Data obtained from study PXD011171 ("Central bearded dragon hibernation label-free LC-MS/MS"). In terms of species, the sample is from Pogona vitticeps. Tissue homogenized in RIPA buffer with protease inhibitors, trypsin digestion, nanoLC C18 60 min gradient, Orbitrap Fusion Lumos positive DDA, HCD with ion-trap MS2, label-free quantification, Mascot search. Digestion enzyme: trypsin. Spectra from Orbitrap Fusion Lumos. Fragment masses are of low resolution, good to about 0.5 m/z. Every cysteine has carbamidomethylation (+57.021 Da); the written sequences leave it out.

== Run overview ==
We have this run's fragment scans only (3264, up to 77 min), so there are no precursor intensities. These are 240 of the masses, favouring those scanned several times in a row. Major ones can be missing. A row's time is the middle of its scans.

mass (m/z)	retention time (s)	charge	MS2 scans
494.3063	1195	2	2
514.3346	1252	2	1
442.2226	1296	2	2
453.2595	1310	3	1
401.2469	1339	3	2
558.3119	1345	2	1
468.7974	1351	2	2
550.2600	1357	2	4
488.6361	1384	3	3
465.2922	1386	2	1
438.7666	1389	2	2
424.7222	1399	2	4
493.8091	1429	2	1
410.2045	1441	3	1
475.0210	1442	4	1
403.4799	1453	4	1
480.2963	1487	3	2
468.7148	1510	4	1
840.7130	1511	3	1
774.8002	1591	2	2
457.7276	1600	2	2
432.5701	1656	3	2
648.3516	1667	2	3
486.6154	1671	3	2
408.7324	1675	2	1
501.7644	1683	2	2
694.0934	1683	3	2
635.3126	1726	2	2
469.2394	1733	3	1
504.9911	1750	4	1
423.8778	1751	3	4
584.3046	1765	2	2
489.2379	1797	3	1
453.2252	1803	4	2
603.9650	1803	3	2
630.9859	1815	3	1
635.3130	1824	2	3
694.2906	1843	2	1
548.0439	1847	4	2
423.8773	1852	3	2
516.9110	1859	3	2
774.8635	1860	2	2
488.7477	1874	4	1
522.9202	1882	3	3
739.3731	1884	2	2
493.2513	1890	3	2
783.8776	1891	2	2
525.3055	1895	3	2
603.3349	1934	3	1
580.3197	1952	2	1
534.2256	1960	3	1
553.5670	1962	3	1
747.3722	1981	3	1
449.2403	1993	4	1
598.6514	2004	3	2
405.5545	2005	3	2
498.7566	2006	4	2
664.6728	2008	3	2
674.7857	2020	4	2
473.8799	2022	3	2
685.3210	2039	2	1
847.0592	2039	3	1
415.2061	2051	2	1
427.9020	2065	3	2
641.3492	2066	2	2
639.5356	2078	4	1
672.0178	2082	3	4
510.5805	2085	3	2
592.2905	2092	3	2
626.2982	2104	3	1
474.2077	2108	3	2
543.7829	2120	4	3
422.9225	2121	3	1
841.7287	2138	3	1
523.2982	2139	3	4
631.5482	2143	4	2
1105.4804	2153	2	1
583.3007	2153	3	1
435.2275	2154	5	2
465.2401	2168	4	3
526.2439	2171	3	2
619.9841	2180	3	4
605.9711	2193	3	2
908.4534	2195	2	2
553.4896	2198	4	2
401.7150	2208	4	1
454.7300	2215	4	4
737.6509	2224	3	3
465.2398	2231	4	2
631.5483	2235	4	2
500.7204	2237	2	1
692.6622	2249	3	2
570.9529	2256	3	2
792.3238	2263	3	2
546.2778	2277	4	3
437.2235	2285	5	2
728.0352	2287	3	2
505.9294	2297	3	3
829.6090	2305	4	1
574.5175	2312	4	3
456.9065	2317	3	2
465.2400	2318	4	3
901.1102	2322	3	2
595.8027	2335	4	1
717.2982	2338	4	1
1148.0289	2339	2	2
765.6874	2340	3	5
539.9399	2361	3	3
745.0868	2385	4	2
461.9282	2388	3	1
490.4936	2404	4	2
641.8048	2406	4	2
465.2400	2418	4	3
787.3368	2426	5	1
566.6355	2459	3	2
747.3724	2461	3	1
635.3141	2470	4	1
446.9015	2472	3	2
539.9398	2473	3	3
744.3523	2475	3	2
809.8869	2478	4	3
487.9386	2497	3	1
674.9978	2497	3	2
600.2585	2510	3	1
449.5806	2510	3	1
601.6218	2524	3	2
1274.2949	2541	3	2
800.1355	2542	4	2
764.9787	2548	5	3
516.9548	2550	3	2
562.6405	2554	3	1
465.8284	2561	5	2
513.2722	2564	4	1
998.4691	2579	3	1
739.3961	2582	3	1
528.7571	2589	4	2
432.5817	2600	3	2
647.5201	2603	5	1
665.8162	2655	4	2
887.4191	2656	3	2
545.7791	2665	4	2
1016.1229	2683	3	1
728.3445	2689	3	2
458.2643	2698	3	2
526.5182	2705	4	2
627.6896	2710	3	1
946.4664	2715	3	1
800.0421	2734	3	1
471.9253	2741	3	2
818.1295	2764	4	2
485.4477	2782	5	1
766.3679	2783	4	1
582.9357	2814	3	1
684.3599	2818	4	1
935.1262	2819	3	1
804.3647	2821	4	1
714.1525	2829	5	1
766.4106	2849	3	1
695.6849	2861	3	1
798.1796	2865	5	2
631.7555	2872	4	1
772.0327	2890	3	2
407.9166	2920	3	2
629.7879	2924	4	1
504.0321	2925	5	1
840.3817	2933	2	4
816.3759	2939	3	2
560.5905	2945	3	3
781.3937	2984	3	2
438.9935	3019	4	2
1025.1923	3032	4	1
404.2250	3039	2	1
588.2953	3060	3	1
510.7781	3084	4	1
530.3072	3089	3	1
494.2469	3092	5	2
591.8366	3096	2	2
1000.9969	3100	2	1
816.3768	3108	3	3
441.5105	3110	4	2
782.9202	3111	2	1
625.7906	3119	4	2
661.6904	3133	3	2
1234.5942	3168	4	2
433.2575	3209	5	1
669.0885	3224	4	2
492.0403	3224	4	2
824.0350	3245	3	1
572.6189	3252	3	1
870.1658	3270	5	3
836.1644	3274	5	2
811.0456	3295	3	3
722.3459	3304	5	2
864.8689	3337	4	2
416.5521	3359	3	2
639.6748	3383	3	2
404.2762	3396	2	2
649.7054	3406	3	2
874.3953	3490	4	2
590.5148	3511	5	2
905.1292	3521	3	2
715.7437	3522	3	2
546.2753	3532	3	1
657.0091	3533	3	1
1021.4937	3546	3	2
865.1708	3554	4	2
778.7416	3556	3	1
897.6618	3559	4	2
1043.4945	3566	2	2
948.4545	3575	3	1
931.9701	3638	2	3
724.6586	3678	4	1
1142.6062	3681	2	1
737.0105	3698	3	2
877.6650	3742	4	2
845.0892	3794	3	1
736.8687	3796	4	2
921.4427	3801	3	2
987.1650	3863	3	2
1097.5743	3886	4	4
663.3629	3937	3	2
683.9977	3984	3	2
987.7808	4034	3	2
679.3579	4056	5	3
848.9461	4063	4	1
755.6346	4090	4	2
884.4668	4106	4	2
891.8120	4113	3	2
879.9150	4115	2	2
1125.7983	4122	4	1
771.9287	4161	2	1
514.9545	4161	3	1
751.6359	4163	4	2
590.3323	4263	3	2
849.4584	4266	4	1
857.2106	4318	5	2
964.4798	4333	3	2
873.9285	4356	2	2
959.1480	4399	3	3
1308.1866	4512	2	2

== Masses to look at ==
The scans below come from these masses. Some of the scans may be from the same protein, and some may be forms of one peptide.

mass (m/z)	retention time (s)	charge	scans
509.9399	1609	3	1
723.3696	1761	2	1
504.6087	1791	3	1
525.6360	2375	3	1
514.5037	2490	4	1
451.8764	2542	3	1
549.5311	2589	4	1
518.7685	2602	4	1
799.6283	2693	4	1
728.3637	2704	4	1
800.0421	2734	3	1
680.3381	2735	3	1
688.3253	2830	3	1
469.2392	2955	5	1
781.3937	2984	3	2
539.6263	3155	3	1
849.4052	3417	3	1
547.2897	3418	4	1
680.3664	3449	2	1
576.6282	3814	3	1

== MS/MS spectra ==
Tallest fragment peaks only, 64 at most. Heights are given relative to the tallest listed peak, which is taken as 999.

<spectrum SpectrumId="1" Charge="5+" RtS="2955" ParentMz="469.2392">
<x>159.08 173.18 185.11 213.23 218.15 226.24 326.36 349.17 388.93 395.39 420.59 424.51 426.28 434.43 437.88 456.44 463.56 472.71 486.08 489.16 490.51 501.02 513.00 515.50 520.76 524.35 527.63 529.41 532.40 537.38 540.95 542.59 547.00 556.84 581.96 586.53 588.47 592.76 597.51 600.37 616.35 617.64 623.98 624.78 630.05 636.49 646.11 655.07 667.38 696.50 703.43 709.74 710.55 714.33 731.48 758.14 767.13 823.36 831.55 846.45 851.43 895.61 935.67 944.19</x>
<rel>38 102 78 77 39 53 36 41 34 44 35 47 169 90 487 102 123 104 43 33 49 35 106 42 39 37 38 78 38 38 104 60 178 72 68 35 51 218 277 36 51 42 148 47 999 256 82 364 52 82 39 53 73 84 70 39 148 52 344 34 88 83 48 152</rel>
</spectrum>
Best candidate: SAPSIPKENFSCLTRLDHNR, probability 0.99
Peaks accounted for: {"y3": 426.28, "y8^2": 513.00, "y9^2": 592.76, "y10^2": 636.49, "y13^2": 831.55, "y14^2": 895.61, "y14^3": 597.51, "y15^2": 944.19, "y15^3": 630.05, "y17^3": 696.50, "b2": 159.08, "y7^2 or b5": 456.44, "y12^2 or b14^2": 767.13}

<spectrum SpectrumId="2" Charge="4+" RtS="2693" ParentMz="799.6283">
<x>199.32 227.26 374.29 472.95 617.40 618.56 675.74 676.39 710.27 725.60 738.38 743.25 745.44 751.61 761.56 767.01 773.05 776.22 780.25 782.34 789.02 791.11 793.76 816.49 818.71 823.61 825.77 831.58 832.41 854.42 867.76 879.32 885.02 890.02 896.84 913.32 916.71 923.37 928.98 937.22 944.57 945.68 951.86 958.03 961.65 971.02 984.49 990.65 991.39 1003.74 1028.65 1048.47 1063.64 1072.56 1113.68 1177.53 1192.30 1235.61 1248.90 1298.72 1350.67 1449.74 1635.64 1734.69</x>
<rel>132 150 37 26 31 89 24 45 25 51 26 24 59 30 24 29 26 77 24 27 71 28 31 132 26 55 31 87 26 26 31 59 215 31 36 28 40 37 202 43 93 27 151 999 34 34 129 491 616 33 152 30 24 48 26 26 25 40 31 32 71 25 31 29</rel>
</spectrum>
Best candidate: LLVSMCQGNRDENQTVDYQKAQQDAQR, probability 0.99
Peaks accounted for: {"y3": 374.29, "y5": 617.40, "y6": 745.44, "y7": 816.49, "y8": 944.57, "y8^2": 472.95, "y9": 1072.56, "y10": 1235.61, "y10^2": 618.56, "y11": 1350.67, "y12": 1449.74, "y13^2": 776.22, "y16^2": 961.65, "y22^3": 885.02, "y25^3": 990.65, "b2": 227.26, "b14^2": 823.61, "y13-18^2": 767.01, "y25-18^3": 984.49, "a2": 199.32, "y21^3 or y14-17^2": 831.58, "y24-18^3 or y24-17^3": 951.86, "y8+i": 945.68}

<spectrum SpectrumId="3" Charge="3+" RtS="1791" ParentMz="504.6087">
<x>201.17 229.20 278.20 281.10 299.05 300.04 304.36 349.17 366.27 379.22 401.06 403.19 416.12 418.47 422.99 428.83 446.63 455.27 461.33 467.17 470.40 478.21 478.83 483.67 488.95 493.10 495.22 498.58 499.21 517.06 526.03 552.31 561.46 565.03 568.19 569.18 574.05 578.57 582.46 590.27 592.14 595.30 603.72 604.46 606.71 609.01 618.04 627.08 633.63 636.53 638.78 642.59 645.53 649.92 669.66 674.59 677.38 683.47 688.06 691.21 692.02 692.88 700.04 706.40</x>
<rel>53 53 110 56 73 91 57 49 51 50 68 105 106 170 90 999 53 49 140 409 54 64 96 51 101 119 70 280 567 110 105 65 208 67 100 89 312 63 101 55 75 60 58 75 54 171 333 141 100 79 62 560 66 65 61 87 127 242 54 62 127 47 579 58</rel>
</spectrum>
Best candidate: LDHNRAKSQIAMK, probability 0.99
Peaks accounted for: {"y2": 278.20, "y3": 349.17, "y5": 590.27, "y6": 677.38, "y7^2": 403.19, "y10^2": 574.05, "y11^2": 642.59, "y11^3": 428.83, "y12^2": 700.04, "y12^3": 467.17, "b2": 229.20, "b3": 366.27, "b7^2": 418.47, "b9^2": 526.03, "b10^2": 582.46, "b11^2": 618.04, "b12^2": 683.47, "b11-18^2": 609.01, "b12-18^2": 674.59, "a2": 201.17, "y9^2 or b9-18^2": 517.06}

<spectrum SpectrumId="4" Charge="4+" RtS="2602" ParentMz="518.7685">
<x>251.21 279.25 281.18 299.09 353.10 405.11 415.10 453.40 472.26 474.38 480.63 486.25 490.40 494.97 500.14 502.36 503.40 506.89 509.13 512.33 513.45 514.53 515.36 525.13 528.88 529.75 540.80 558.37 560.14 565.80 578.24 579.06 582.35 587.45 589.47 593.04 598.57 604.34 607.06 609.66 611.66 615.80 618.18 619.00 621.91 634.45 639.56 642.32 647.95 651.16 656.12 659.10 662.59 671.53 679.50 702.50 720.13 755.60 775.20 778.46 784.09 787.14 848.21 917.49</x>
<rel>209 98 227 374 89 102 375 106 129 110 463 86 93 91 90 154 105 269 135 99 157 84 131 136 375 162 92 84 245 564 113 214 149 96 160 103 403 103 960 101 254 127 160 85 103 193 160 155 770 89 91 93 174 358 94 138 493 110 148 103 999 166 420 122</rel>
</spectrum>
Best candidate: MFVKGAPEGVIDRCTHVR, probability 0.99
Peaks accounted for: {"y4": 512.33, "y8^2": 528.88, "y9^2": 578.24, "y10^2": 607.06, "y11^2": 671.53, "y12^2": 720.13, "y12^3": 480.63, "y13^2": 755.60, "y14^2": 784.09, "y15^2": 848.21, "y17^3": 647.95, "b2": 279.25, "b6": 634.45, "b9": 917.49, "a2": 251.21, "b11^2 or y15^3": 565.80}

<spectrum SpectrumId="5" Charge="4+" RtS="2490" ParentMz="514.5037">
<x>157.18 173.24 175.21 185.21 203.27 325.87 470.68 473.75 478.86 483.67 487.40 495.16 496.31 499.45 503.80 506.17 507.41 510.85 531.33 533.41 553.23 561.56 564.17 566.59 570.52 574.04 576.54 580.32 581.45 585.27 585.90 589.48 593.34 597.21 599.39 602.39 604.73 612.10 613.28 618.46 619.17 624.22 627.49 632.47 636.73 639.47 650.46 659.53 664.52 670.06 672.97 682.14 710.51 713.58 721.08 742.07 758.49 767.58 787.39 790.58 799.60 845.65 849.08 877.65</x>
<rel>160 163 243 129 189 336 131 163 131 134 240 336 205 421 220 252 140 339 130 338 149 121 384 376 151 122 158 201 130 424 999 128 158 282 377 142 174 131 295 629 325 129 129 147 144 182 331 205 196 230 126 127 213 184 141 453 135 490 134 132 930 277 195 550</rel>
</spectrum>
Best candidate: TTVGVDGSLYKM[Oxidation]HPQYSR, probability 0.99
Peaks accounted for: {"y1": 175.21, "y4": 553.23, "y5": 650.46, "y5^2": 325.87, "y6": 787.39, "y9^2": 613.28, "y10^2": 670.06, "y11^2": 713.58, "y12^2": 742.07, "y12^3": 495.16, "y13^2": 799.60, "y13^3": 533.41, "y14^2": 849.08, "y14^3": 566.59, "y15^2": 877.65, "y16^3": 618.46, "b2": 203.27, "b11^2": 561.56}

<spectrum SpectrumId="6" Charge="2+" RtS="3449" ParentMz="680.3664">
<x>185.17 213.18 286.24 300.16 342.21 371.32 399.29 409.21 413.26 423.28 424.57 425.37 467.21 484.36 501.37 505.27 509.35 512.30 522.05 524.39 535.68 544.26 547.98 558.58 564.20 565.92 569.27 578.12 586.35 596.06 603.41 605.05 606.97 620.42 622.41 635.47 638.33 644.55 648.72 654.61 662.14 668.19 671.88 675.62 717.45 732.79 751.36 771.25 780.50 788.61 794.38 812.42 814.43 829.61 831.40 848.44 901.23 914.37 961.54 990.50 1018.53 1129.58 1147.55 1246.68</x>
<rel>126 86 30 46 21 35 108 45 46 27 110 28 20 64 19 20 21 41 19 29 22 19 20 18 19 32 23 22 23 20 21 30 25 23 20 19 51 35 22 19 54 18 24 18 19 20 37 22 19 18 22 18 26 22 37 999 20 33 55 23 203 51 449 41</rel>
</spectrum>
Best candidate: IVEGLPINDFSR, probability 0.99
Peaks accounted for: {"y3": 409.21, "y4": 524.39, "y5": 638.33, "y6": 751.36, "y7": 848.44, "y7^2": 424.57, "y8": 961.54, "y9": 1018.53, "y10": 1147.55, "y11": 1246.68, "b2": 213.18, "b3": 342.21, "b4": 399.29, "b5": 512.30, "y7-17": 831.40, "y10-18": 1129.58, "a2": 185.17, "a4": 371.32, "a5": 484.36}

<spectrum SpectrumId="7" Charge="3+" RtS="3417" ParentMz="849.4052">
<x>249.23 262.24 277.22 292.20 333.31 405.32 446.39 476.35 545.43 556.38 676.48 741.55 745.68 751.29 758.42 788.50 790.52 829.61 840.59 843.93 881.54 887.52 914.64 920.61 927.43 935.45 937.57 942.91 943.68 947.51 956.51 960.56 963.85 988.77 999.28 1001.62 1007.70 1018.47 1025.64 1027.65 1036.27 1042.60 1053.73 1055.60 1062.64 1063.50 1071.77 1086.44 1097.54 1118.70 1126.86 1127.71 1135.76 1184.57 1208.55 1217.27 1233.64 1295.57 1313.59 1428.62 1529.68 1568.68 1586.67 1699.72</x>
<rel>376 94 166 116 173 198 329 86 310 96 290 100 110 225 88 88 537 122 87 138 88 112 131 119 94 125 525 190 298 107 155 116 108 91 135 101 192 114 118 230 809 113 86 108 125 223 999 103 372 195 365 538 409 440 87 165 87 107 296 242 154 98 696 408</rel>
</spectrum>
Best candidate: LYQAGEGKLGTDESCFNMVLASR, probability 0.99
Peaks accounted for: {"y2": 262.24, "y3": 333.31, "y4": 446.39, "y5": 545.43, "y6": 676.48, "y7": 790.52, "y8": 937.57, "y9": 1097.54, "y10": 1184.57, "y11": 1313.59, "y12": 1428.62, "y13": 1529.68, "y14": 1586.67, "y15": 1699.72, "y16^2": 914.64, "y17^2": 942.91, "y18^2": 1007.70, "y19^2": 1036.27, "y20^2": 1071.77, "y21^2": 1135.76, "y22^2": 1217.27, "b2": 277.22, "b3": 405.32, "b4": 476.35, "b9": 960.56, "b11": 1118.70, "b12": 1233.64, "b18^2": 1001.62, "y8-17": 920.61, "y20-18^2": 1062.64, "b8-18": 829.61, "a2": 249.23}

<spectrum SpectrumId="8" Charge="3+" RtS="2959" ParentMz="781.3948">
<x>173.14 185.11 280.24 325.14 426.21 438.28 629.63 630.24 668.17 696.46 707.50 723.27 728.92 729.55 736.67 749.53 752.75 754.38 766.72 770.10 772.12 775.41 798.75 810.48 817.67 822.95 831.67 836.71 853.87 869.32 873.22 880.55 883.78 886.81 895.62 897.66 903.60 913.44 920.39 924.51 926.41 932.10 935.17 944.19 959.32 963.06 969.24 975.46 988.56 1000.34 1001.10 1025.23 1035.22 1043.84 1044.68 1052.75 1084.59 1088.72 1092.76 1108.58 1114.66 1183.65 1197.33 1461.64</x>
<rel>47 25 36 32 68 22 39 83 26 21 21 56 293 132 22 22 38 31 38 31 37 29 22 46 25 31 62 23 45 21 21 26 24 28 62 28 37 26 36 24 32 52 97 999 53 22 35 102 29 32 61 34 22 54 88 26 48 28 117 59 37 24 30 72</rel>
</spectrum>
The same neutral mass as scan 1, at another charge and at about the same time. Recurring here: scan 1's y3, y13^2, y14^2 and y15^2.
Best candidate: SAPSIPKENFSCLTRLDHNR, probability 0.99
Peaks accounted for: {"y3": 426.21, "y13^2": 831.67, "y14^2": 895.62, "y15^2": 944.19, "y18^2": 1092.76, "y18^3": 728.92, "b9": 924.51, "b19^2": 1084.59, "y15-18^2": 935.17, "b4-18": 325.14, "b5-18": 438.28}

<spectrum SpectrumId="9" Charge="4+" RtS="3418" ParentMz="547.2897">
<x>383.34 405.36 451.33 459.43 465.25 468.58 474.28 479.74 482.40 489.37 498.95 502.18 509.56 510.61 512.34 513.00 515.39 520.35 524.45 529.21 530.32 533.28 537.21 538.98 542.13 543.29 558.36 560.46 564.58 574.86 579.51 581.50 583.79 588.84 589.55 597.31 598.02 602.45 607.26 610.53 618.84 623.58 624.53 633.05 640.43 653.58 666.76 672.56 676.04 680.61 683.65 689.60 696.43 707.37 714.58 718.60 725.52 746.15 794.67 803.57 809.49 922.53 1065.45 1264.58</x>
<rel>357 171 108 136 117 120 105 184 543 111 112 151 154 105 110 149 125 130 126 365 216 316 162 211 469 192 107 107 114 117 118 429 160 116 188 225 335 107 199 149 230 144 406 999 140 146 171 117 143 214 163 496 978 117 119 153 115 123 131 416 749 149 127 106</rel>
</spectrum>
Best candidate: KAMKGFGTDEQAIIDVVAHR, probability 0.99
Peaks accounted for: {"y3": 383.34, "y4": 482.40, "y5": 581.50, "y6": 696.43, "y7": 809.49, "y7^2": 405.36, "y8": 922.53, "y12^2": 683.65, "b4": 459.43, "b10^2": 533.28, "b11^2": 597.31, "b12^2": 633.05, "b13^2": 689.60, "b14^2": 746.15, "b10-18^2": 524.45, "b13-18^2": 680.61, "b15-18^2": 794.67, "b15^2 or b8-18": 803.57}

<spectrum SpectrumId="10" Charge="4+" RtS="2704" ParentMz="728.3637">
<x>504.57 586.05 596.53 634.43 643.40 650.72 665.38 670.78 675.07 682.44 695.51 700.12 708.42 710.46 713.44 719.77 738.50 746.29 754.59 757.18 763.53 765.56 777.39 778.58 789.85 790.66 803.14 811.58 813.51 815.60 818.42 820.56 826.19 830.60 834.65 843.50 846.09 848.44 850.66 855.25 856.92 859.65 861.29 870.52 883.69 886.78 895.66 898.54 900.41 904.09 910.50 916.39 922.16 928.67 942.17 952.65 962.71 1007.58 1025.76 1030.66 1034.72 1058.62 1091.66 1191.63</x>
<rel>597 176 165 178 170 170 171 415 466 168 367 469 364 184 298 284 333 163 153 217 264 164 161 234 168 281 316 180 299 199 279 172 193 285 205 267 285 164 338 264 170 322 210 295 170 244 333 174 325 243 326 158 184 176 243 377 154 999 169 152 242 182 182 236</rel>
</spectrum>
Best candidate: DVKNCIIWGNHSSTQYPDVNHAKVK, probability 0.99
Peaks accounted for: {"y8": 910.50, "y9": 1007.58, "y10^2": 586.05, "y18^2": 1034.72, "b7": 843.50, "b16^2": 952.65, "y9^2 or b13^3": 504.57, "y7-18 or b20^3": 777.39, "b18^2 or a9": 1058.62}

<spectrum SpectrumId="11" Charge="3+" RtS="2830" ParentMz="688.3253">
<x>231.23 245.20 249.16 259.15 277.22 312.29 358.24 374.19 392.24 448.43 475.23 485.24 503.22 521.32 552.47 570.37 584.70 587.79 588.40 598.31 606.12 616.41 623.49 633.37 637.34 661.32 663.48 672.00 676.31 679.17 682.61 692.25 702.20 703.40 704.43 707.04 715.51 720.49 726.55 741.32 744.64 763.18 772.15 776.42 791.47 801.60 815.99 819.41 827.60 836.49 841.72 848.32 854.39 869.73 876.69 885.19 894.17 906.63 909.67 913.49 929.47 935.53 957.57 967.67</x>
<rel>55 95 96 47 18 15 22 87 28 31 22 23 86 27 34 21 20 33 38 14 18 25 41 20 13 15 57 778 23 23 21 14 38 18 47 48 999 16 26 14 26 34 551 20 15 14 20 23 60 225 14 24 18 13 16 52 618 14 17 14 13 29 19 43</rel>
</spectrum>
Best candidate: EFDELSPAAQRDACLNAR, probability 0.99
Peaks accounted for: {"y5": 633.37, "y6": 704.43, "y7": 819.41, "y10^2": 587.79, "y12^2": 672.00, "y13^2": 715.51, "y14^2": 772.15, "y15^2": 836.49, "y16^2": 894.17, "y17^2": 967.67, "b3": 392.24, "b4": 521.32, "b2-18": 259.15, "b3-18": 374.19, "b4-18": 503.22, "a2": 249.16}

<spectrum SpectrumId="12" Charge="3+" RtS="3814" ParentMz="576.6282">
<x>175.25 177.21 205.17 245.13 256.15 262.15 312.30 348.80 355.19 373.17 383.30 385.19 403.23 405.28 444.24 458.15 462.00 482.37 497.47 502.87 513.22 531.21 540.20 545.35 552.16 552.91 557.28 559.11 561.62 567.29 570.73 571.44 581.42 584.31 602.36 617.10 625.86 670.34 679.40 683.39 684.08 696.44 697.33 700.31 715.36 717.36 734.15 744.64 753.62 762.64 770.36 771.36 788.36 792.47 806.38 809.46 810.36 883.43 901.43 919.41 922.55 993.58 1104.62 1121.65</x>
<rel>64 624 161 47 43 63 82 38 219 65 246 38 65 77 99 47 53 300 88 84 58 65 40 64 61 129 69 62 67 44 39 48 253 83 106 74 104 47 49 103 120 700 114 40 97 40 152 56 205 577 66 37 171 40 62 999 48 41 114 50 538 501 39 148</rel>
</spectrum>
Against scan 9, the neutral mass is about 458.27 Da lighter. The peaks in common include that scan's y3, y4, y5, y6, y7, y7^2, y8 and y12^2.
Best candidate: GFGTDEQAIIDVVAHR, probability 0.99
Peaks accounted for: {"y1": 175.25, "y2": 312.30, "y3": 383.30, "y4": 482.37, "y5": 581.42, "y6": 696.44, "y6^2": 348.80, "y7": 809.46, "y7^2": 405.28, "y8": 922.55, "y8^2": 462.00, "y9": 993.58, "y9^2": 497.47, "y10": 1121.65, "y10^2": 561.62, "y11^2": 625.86, "y12^2": 683.39, "y13^2": 734.15, "y14^2": 762.64, "b2": 205.17, "b3": 262.15, "b8": 806.38, "b9": 919.41, "y6-17": 679.40, "y7-17": 792.47, "y14-18^2": 753.62, "b7-18": 717.36, "b8-18": 788.36, "b9-18": 901.43, "a2": 177.21, "y6+i": 697.33, "y7+i": 810.36}

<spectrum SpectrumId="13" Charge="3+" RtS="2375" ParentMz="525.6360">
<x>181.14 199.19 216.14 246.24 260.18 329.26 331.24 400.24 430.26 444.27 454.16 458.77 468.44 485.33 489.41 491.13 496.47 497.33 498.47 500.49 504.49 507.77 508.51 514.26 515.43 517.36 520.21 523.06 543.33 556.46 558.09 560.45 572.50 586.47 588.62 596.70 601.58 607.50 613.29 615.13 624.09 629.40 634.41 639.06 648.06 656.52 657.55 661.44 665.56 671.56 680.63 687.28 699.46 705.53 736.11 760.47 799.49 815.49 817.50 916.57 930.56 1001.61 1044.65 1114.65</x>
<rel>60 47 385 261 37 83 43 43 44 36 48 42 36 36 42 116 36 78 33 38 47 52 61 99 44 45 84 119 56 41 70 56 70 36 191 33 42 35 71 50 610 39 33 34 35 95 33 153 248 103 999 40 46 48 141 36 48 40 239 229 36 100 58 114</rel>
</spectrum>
Best candidate: SQIAMKVGVTAKDVK, probability 0.99
Peaks accounted for: {"y2": 246.24, "y3^2": 181.14, "y4": 489.41, "y5": 560.45, "y6": 661.44, "y6^2": 331.24, "y7": 760.47, "y8": 817.50, "y9": 916.57, "y9^2": 458.77, "y10": 1044.65, "y10^2": 523.06, "y11^2": 588.62, "y12^2": 624.09, "y13^2": 680.63, "b2": 216.14, "b3": 329.26, "b4": 400.24, "b8": 815.49, "b10^2": 508.51, "b13^2": 665.56, "y5-17": 543.33, "y8-18": 799.49, "y13-18^2": 671.56, "b2-17": 199.19, "b5-17": 514.26, "b13-18^2": 656.52, "b5-17+i": 515.43}

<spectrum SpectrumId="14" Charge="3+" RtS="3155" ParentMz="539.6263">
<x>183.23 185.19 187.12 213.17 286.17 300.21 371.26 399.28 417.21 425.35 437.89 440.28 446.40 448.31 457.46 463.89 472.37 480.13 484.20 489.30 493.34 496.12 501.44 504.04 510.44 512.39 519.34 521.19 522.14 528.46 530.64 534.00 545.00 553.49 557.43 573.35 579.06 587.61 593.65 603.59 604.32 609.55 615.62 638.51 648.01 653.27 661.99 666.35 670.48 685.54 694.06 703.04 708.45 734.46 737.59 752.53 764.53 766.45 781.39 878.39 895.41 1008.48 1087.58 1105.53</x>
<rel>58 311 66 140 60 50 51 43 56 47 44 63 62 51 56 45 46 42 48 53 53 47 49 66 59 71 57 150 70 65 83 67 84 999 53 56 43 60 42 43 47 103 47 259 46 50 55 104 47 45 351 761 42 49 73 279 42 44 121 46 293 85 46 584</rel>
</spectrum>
Relative to scan 6, this peptide measures about 257.14 Da heavier. Recurring here: that scan's b2, b4 and b5. Shifted by that mass: that scan's y3 to 666.35 (y5 here), y4 to 781.39 (y6 here), y5 to 895.41 (y7 here), y6 to 1008.48 (y8 here), y7 to 1105.53 (y9 here).
Best candidate: IVEGLPINDFSREK, probability 0.99
Peaks accounted for: {"y4": 519.34, "y5": 666.35, "y6": 781.39, "y7": 895.41, "y7^2": 448.31, "y8": 1008.48, "y9": 1105.53, "y9^2": 553.49, "y11^2": 638.51, "y12^2": 703.04, "y13^2": 752.53, "b2": 213.17, "b4": 399.28, "b5": 512.39, "y7-17": 878.39, "y9-18": 1087.58, "y9-17^2": 545.00, "y12-18^2": 694.06, "a2": 185.19, "a4": 371.26, "b6 or y10^2": 609.55}

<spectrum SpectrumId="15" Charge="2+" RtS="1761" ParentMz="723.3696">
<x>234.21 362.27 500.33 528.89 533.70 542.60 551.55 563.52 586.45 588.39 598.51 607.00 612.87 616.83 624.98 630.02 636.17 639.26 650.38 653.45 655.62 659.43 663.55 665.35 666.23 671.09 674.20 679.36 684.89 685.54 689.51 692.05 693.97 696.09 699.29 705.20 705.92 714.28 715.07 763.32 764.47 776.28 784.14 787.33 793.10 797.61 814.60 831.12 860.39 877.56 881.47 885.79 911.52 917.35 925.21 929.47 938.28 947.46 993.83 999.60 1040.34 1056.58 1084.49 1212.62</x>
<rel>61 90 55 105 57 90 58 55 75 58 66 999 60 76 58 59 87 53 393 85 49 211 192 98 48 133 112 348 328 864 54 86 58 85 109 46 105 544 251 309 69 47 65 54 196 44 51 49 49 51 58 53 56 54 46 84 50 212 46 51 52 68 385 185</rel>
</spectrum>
Best candidate: CFARVEPSHKSK, probability 0.99
Peaks accounted for: {"y2": 234.21, "y3": 362.27, "y5": 586.45, "y8": 911.52, "b6": 763.32, "b7": 860.39, "b8": 947.46, "b9": 1084.49, "b10": 1212.62, "b10^2": 607.00, "b11^2": 650.38, "y6-18": 665.35, "b8-18": 929.47, "a9": 1056.58, "p-18^2": 714.28, "y6-18+i": 666.23, "b6+i": 764.47}

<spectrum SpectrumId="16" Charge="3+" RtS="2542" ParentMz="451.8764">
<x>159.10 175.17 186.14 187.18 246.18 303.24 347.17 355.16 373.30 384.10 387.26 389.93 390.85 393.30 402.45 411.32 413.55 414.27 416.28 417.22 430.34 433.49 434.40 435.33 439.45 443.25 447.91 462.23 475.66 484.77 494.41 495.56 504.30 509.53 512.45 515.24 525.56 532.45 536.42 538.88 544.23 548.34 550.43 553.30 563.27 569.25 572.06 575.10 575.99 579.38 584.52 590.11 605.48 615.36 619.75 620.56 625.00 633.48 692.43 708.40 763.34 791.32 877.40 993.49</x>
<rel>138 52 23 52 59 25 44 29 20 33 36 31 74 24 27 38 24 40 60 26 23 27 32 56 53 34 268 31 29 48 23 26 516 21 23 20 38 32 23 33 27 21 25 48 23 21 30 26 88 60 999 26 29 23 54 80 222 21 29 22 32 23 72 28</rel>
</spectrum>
Best candidate: DACLNARCFAR, probability 0.99
Peaks accounted for: {"y1": 175.17, "y2": 246.18, "y3": 393.30, "y4": 553.30, "y6^2": 390.85, "y7^2": 447.91, "y8^2": 504.30, "y9^2": 584.52, "b2": 187.18, "b3": 347.17, "y9-17^2": 575.99, "a2": 159.10}

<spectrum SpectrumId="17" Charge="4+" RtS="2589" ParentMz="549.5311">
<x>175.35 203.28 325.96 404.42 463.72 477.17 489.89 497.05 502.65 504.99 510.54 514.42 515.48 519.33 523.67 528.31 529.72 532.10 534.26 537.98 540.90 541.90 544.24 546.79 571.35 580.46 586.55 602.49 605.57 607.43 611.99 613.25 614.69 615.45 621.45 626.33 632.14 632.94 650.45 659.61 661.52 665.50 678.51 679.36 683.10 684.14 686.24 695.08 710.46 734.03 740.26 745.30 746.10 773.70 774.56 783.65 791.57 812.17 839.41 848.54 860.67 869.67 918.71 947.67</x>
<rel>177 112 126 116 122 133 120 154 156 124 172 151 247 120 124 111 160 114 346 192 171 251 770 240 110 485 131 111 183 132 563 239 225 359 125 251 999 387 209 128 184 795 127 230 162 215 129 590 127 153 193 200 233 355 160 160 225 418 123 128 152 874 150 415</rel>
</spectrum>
Against scan 5, the neutral mass is about 140.11 Da heavier. Recurring here: scan 5's b2. Shifted by that mass, divided by the ion's charge: that scan's y10^2 to 740.26 (y11^2 here), y11^2 to 783.65 (y12^2 here), y12^2 to 812.17 (y13^2 here), y13^2 to 869.67 (y14^2 here), y15^2 to 947.67 (y16^2 here).
Best candidate: TTVGVDGSLYKMHPQYSRR, probability 0.99
Peaks accounted for: {"y8^2": 537.98, "y11^2": 740.26, "y12^2": 783.65, "y13^2": 812.17, "y14^2": 869.67, "y16^2": 947.67, "y16^3": 632.14, "b2": 203.28, "b13^2": 695.08}

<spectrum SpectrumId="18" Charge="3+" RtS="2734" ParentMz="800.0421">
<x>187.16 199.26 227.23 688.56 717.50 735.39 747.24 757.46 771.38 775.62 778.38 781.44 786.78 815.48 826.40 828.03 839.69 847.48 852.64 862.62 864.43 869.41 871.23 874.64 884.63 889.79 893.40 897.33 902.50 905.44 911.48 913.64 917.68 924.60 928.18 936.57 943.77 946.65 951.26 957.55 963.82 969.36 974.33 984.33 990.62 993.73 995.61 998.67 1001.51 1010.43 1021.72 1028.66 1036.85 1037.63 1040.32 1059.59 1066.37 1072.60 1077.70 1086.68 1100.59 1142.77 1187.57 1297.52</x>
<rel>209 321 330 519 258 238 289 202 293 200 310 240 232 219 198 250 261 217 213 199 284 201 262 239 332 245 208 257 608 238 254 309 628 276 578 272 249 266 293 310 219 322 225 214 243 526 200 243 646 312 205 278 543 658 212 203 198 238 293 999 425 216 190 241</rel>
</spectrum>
Best candidate: LLVSMCQGNRDENQTVDYQK, probability 0.90
Peaks accounted for: {"y8": 995.61, "y15^2": 928.18, "y16^2": 993.73, "y17^2": 1036.85, "y18^2": 1086.68, "b2": 227.23, "y6-18": 735.39, "y7-17": 864.43, "a2": 199.26}

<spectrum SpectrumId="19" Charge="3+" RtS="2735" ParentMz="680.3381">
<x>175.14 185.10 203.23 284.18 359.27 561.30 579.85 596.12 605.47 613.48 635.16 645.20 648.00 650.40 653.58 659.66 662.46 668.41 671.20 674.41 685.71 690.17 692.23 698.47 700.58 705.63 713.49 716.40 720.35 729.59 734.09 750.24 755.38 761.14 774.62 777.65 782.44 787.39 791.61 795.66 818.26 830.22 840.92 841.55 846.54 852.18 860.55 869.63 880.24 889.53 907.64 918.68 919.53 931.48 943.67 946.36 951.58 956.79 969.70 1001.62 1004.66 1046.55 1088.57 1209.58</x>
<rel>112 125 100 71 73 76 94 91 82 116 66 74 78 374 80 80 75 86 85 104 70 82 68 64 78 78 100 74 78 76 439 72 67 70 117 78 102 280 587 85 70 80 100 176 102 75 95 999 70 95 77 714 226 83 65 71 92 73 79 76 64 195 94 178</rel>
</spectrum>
Compared with scan 5, the neutral mass is about 15.99 Da lighter. The peaks in common include that scan's b2, y1, y5 and y6. Moved by the same mass, divided by the ion's charge: that scan's y9^2 to 605.47, y11^2 to 705.63, y12^2 to 734.09, y13^2 to 791.61, y14^2 to 840.92.
Best candidate: TTVGVDGSLYKMHPQYSR, probability 0.99
Peaks accounted for: {"y1": 175.14, "y5": 650.40, "y6": 787.39, "y8": 1046.55, "y9": 1209.58, "y9^2": 605.47, "y11^2": 705.63, "y12^2": 734.09, "y13^2": 791.61, "y14^2": 840.92, "y15^2": 869.63, "y17^2": 969.70, "b2": 203.23, "b4": 359.27, "b16^2": 889.53, "y13-18^2": 782.44, "y15-18^2": 860.55, "b2-18": 185.10, "b3-18": 284.18, "y16^2 or y7": 918.68, "p-18^3": 674.41}

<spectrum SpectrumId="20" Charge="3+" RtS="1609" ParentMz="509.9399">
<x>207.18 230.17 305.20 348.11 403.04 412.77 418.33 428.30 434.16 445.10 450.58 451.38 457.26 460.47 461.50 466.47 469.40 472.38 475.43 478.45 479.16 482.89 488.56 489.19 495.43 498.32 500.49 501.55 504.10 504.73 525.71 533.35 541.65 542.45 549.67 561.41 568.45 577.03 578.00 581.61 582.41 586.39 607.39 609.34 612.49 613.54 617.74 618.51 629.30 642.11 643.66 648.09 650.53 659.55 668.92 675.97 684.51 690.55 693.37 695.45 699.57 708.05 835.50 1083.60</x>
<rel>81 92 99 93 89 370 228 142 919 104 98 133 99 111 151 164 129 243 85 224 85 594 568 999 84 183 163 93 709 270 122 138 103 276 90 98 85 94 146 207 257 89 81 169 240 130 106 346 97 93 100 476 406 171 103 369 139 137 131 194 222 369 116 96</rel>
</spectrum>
Compared with scan 3, this peptide measures about 15.99 Da heavier. The peaks in common include scan 3's b7^2, b9^2 and b11^2. Shifted by that mass, divided by the ion's charge: scan 3's y6 to 693.37, y11^2 to 650.53, y11^3 to 434.16, y12^2 to 708.05.
Best candidate: LDHNRAKSQIAM[Oxidation]K, probability 0.99
Peaks accounted for: {"y4": 478.45, "y6": 693.37, "y11^2": 650.53, "y11^3": 434.16, "y12^2": 708.05, "b7": 835.50, "b7^2": 418.33, "b9^2": 525.71, "b11^2": 617.74, "y3-17 or b3-18": 348.11, "p-18^3": 504.10}

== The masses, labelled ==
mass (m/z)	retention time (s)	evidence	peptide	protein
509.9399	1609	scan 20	LDHNRAKSQIAM[Oxidation]K	MDH1
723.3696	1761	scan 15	CFARVEPSHKSK	ATP2A2
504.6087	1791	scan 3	LDHNRAKSQIAMK	MDH1
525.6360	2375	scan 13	SQIAMKVGVTAKDVK	MDH1
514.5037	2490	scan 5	TTVGVDGSLYKM[Oxidation]HPQYSR	hexokinase (A0A6J0UWE8)
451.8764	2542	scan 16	DACLNARCFAR	ATP2A2
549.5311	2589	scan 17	TTVGVDGSLYKMHPQYSRR	hexokinase (A0A6J0UWE8)
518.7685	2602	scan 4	MFVKGAPEGVIDRCTHVR	ATP2A2
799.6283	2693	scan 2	LLVSMCQGNRDENQTVDYQKAQQDAQR	ANXA7
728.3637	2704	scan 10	DVKNCIIWGNHSSTQYPDVNHAKVK	MDH1
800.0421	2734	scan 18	LLVSMCQGNRDENQTVDYQK	ANXA7
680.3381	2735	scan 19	TTVGVDGSLYKMHPQYSR	hexokinase (A0A6J0UWE8)
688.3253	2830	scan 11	EFDELSPAAQRDACLNAR	ATP2A2
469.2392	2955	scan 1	SAPSIPKENFSCLTRLDHNR	MDH1
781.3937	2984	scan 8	SAPSIPKENFSCLTRLDHNR	MDH1
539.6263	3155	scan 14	IVEGLPINDFSREK	MDH1
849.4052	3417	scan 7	LYQAGEGKLGTDESCFNMVLASR	ANXA7
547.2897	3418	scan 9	KAMKGFGTDEQAIIDVVAHR	ANXA7
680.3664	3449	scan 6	IVEGLPINDFSR	MDH1
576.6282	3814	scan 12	GFGTDEQAIIDVVAHR	ANXA7

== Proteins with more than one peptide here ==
- Scans 1, 3, 6, 8, 10, 13, 14 and 20: 6 peptides of Malate dehydrogenase (MDH1, A0A6J0UFW8). These scans cover residues 143-201 and 299-312 of its 334 residues.
- Scans 2, 7, 9, 12 and 18: 5 peptides of Annexin (ANXA7, A0A6J0TH16). These scans cover residues 168-187 and 294-343 of its 460 residues.
- Scans 4, 11, 15 and 16: 4 peptides of Calcium-transporting ATPase (ATP2A2, A0ABM5F2E0). These scans cover residues 511-528 and 656-685 of its 1042 residues.
- Scans 5, 17 and 19: 2 peptides of hexokinase (LOC110086784, A0A6J0UWE8). These scans cover residues 408-426 of its 918 residues.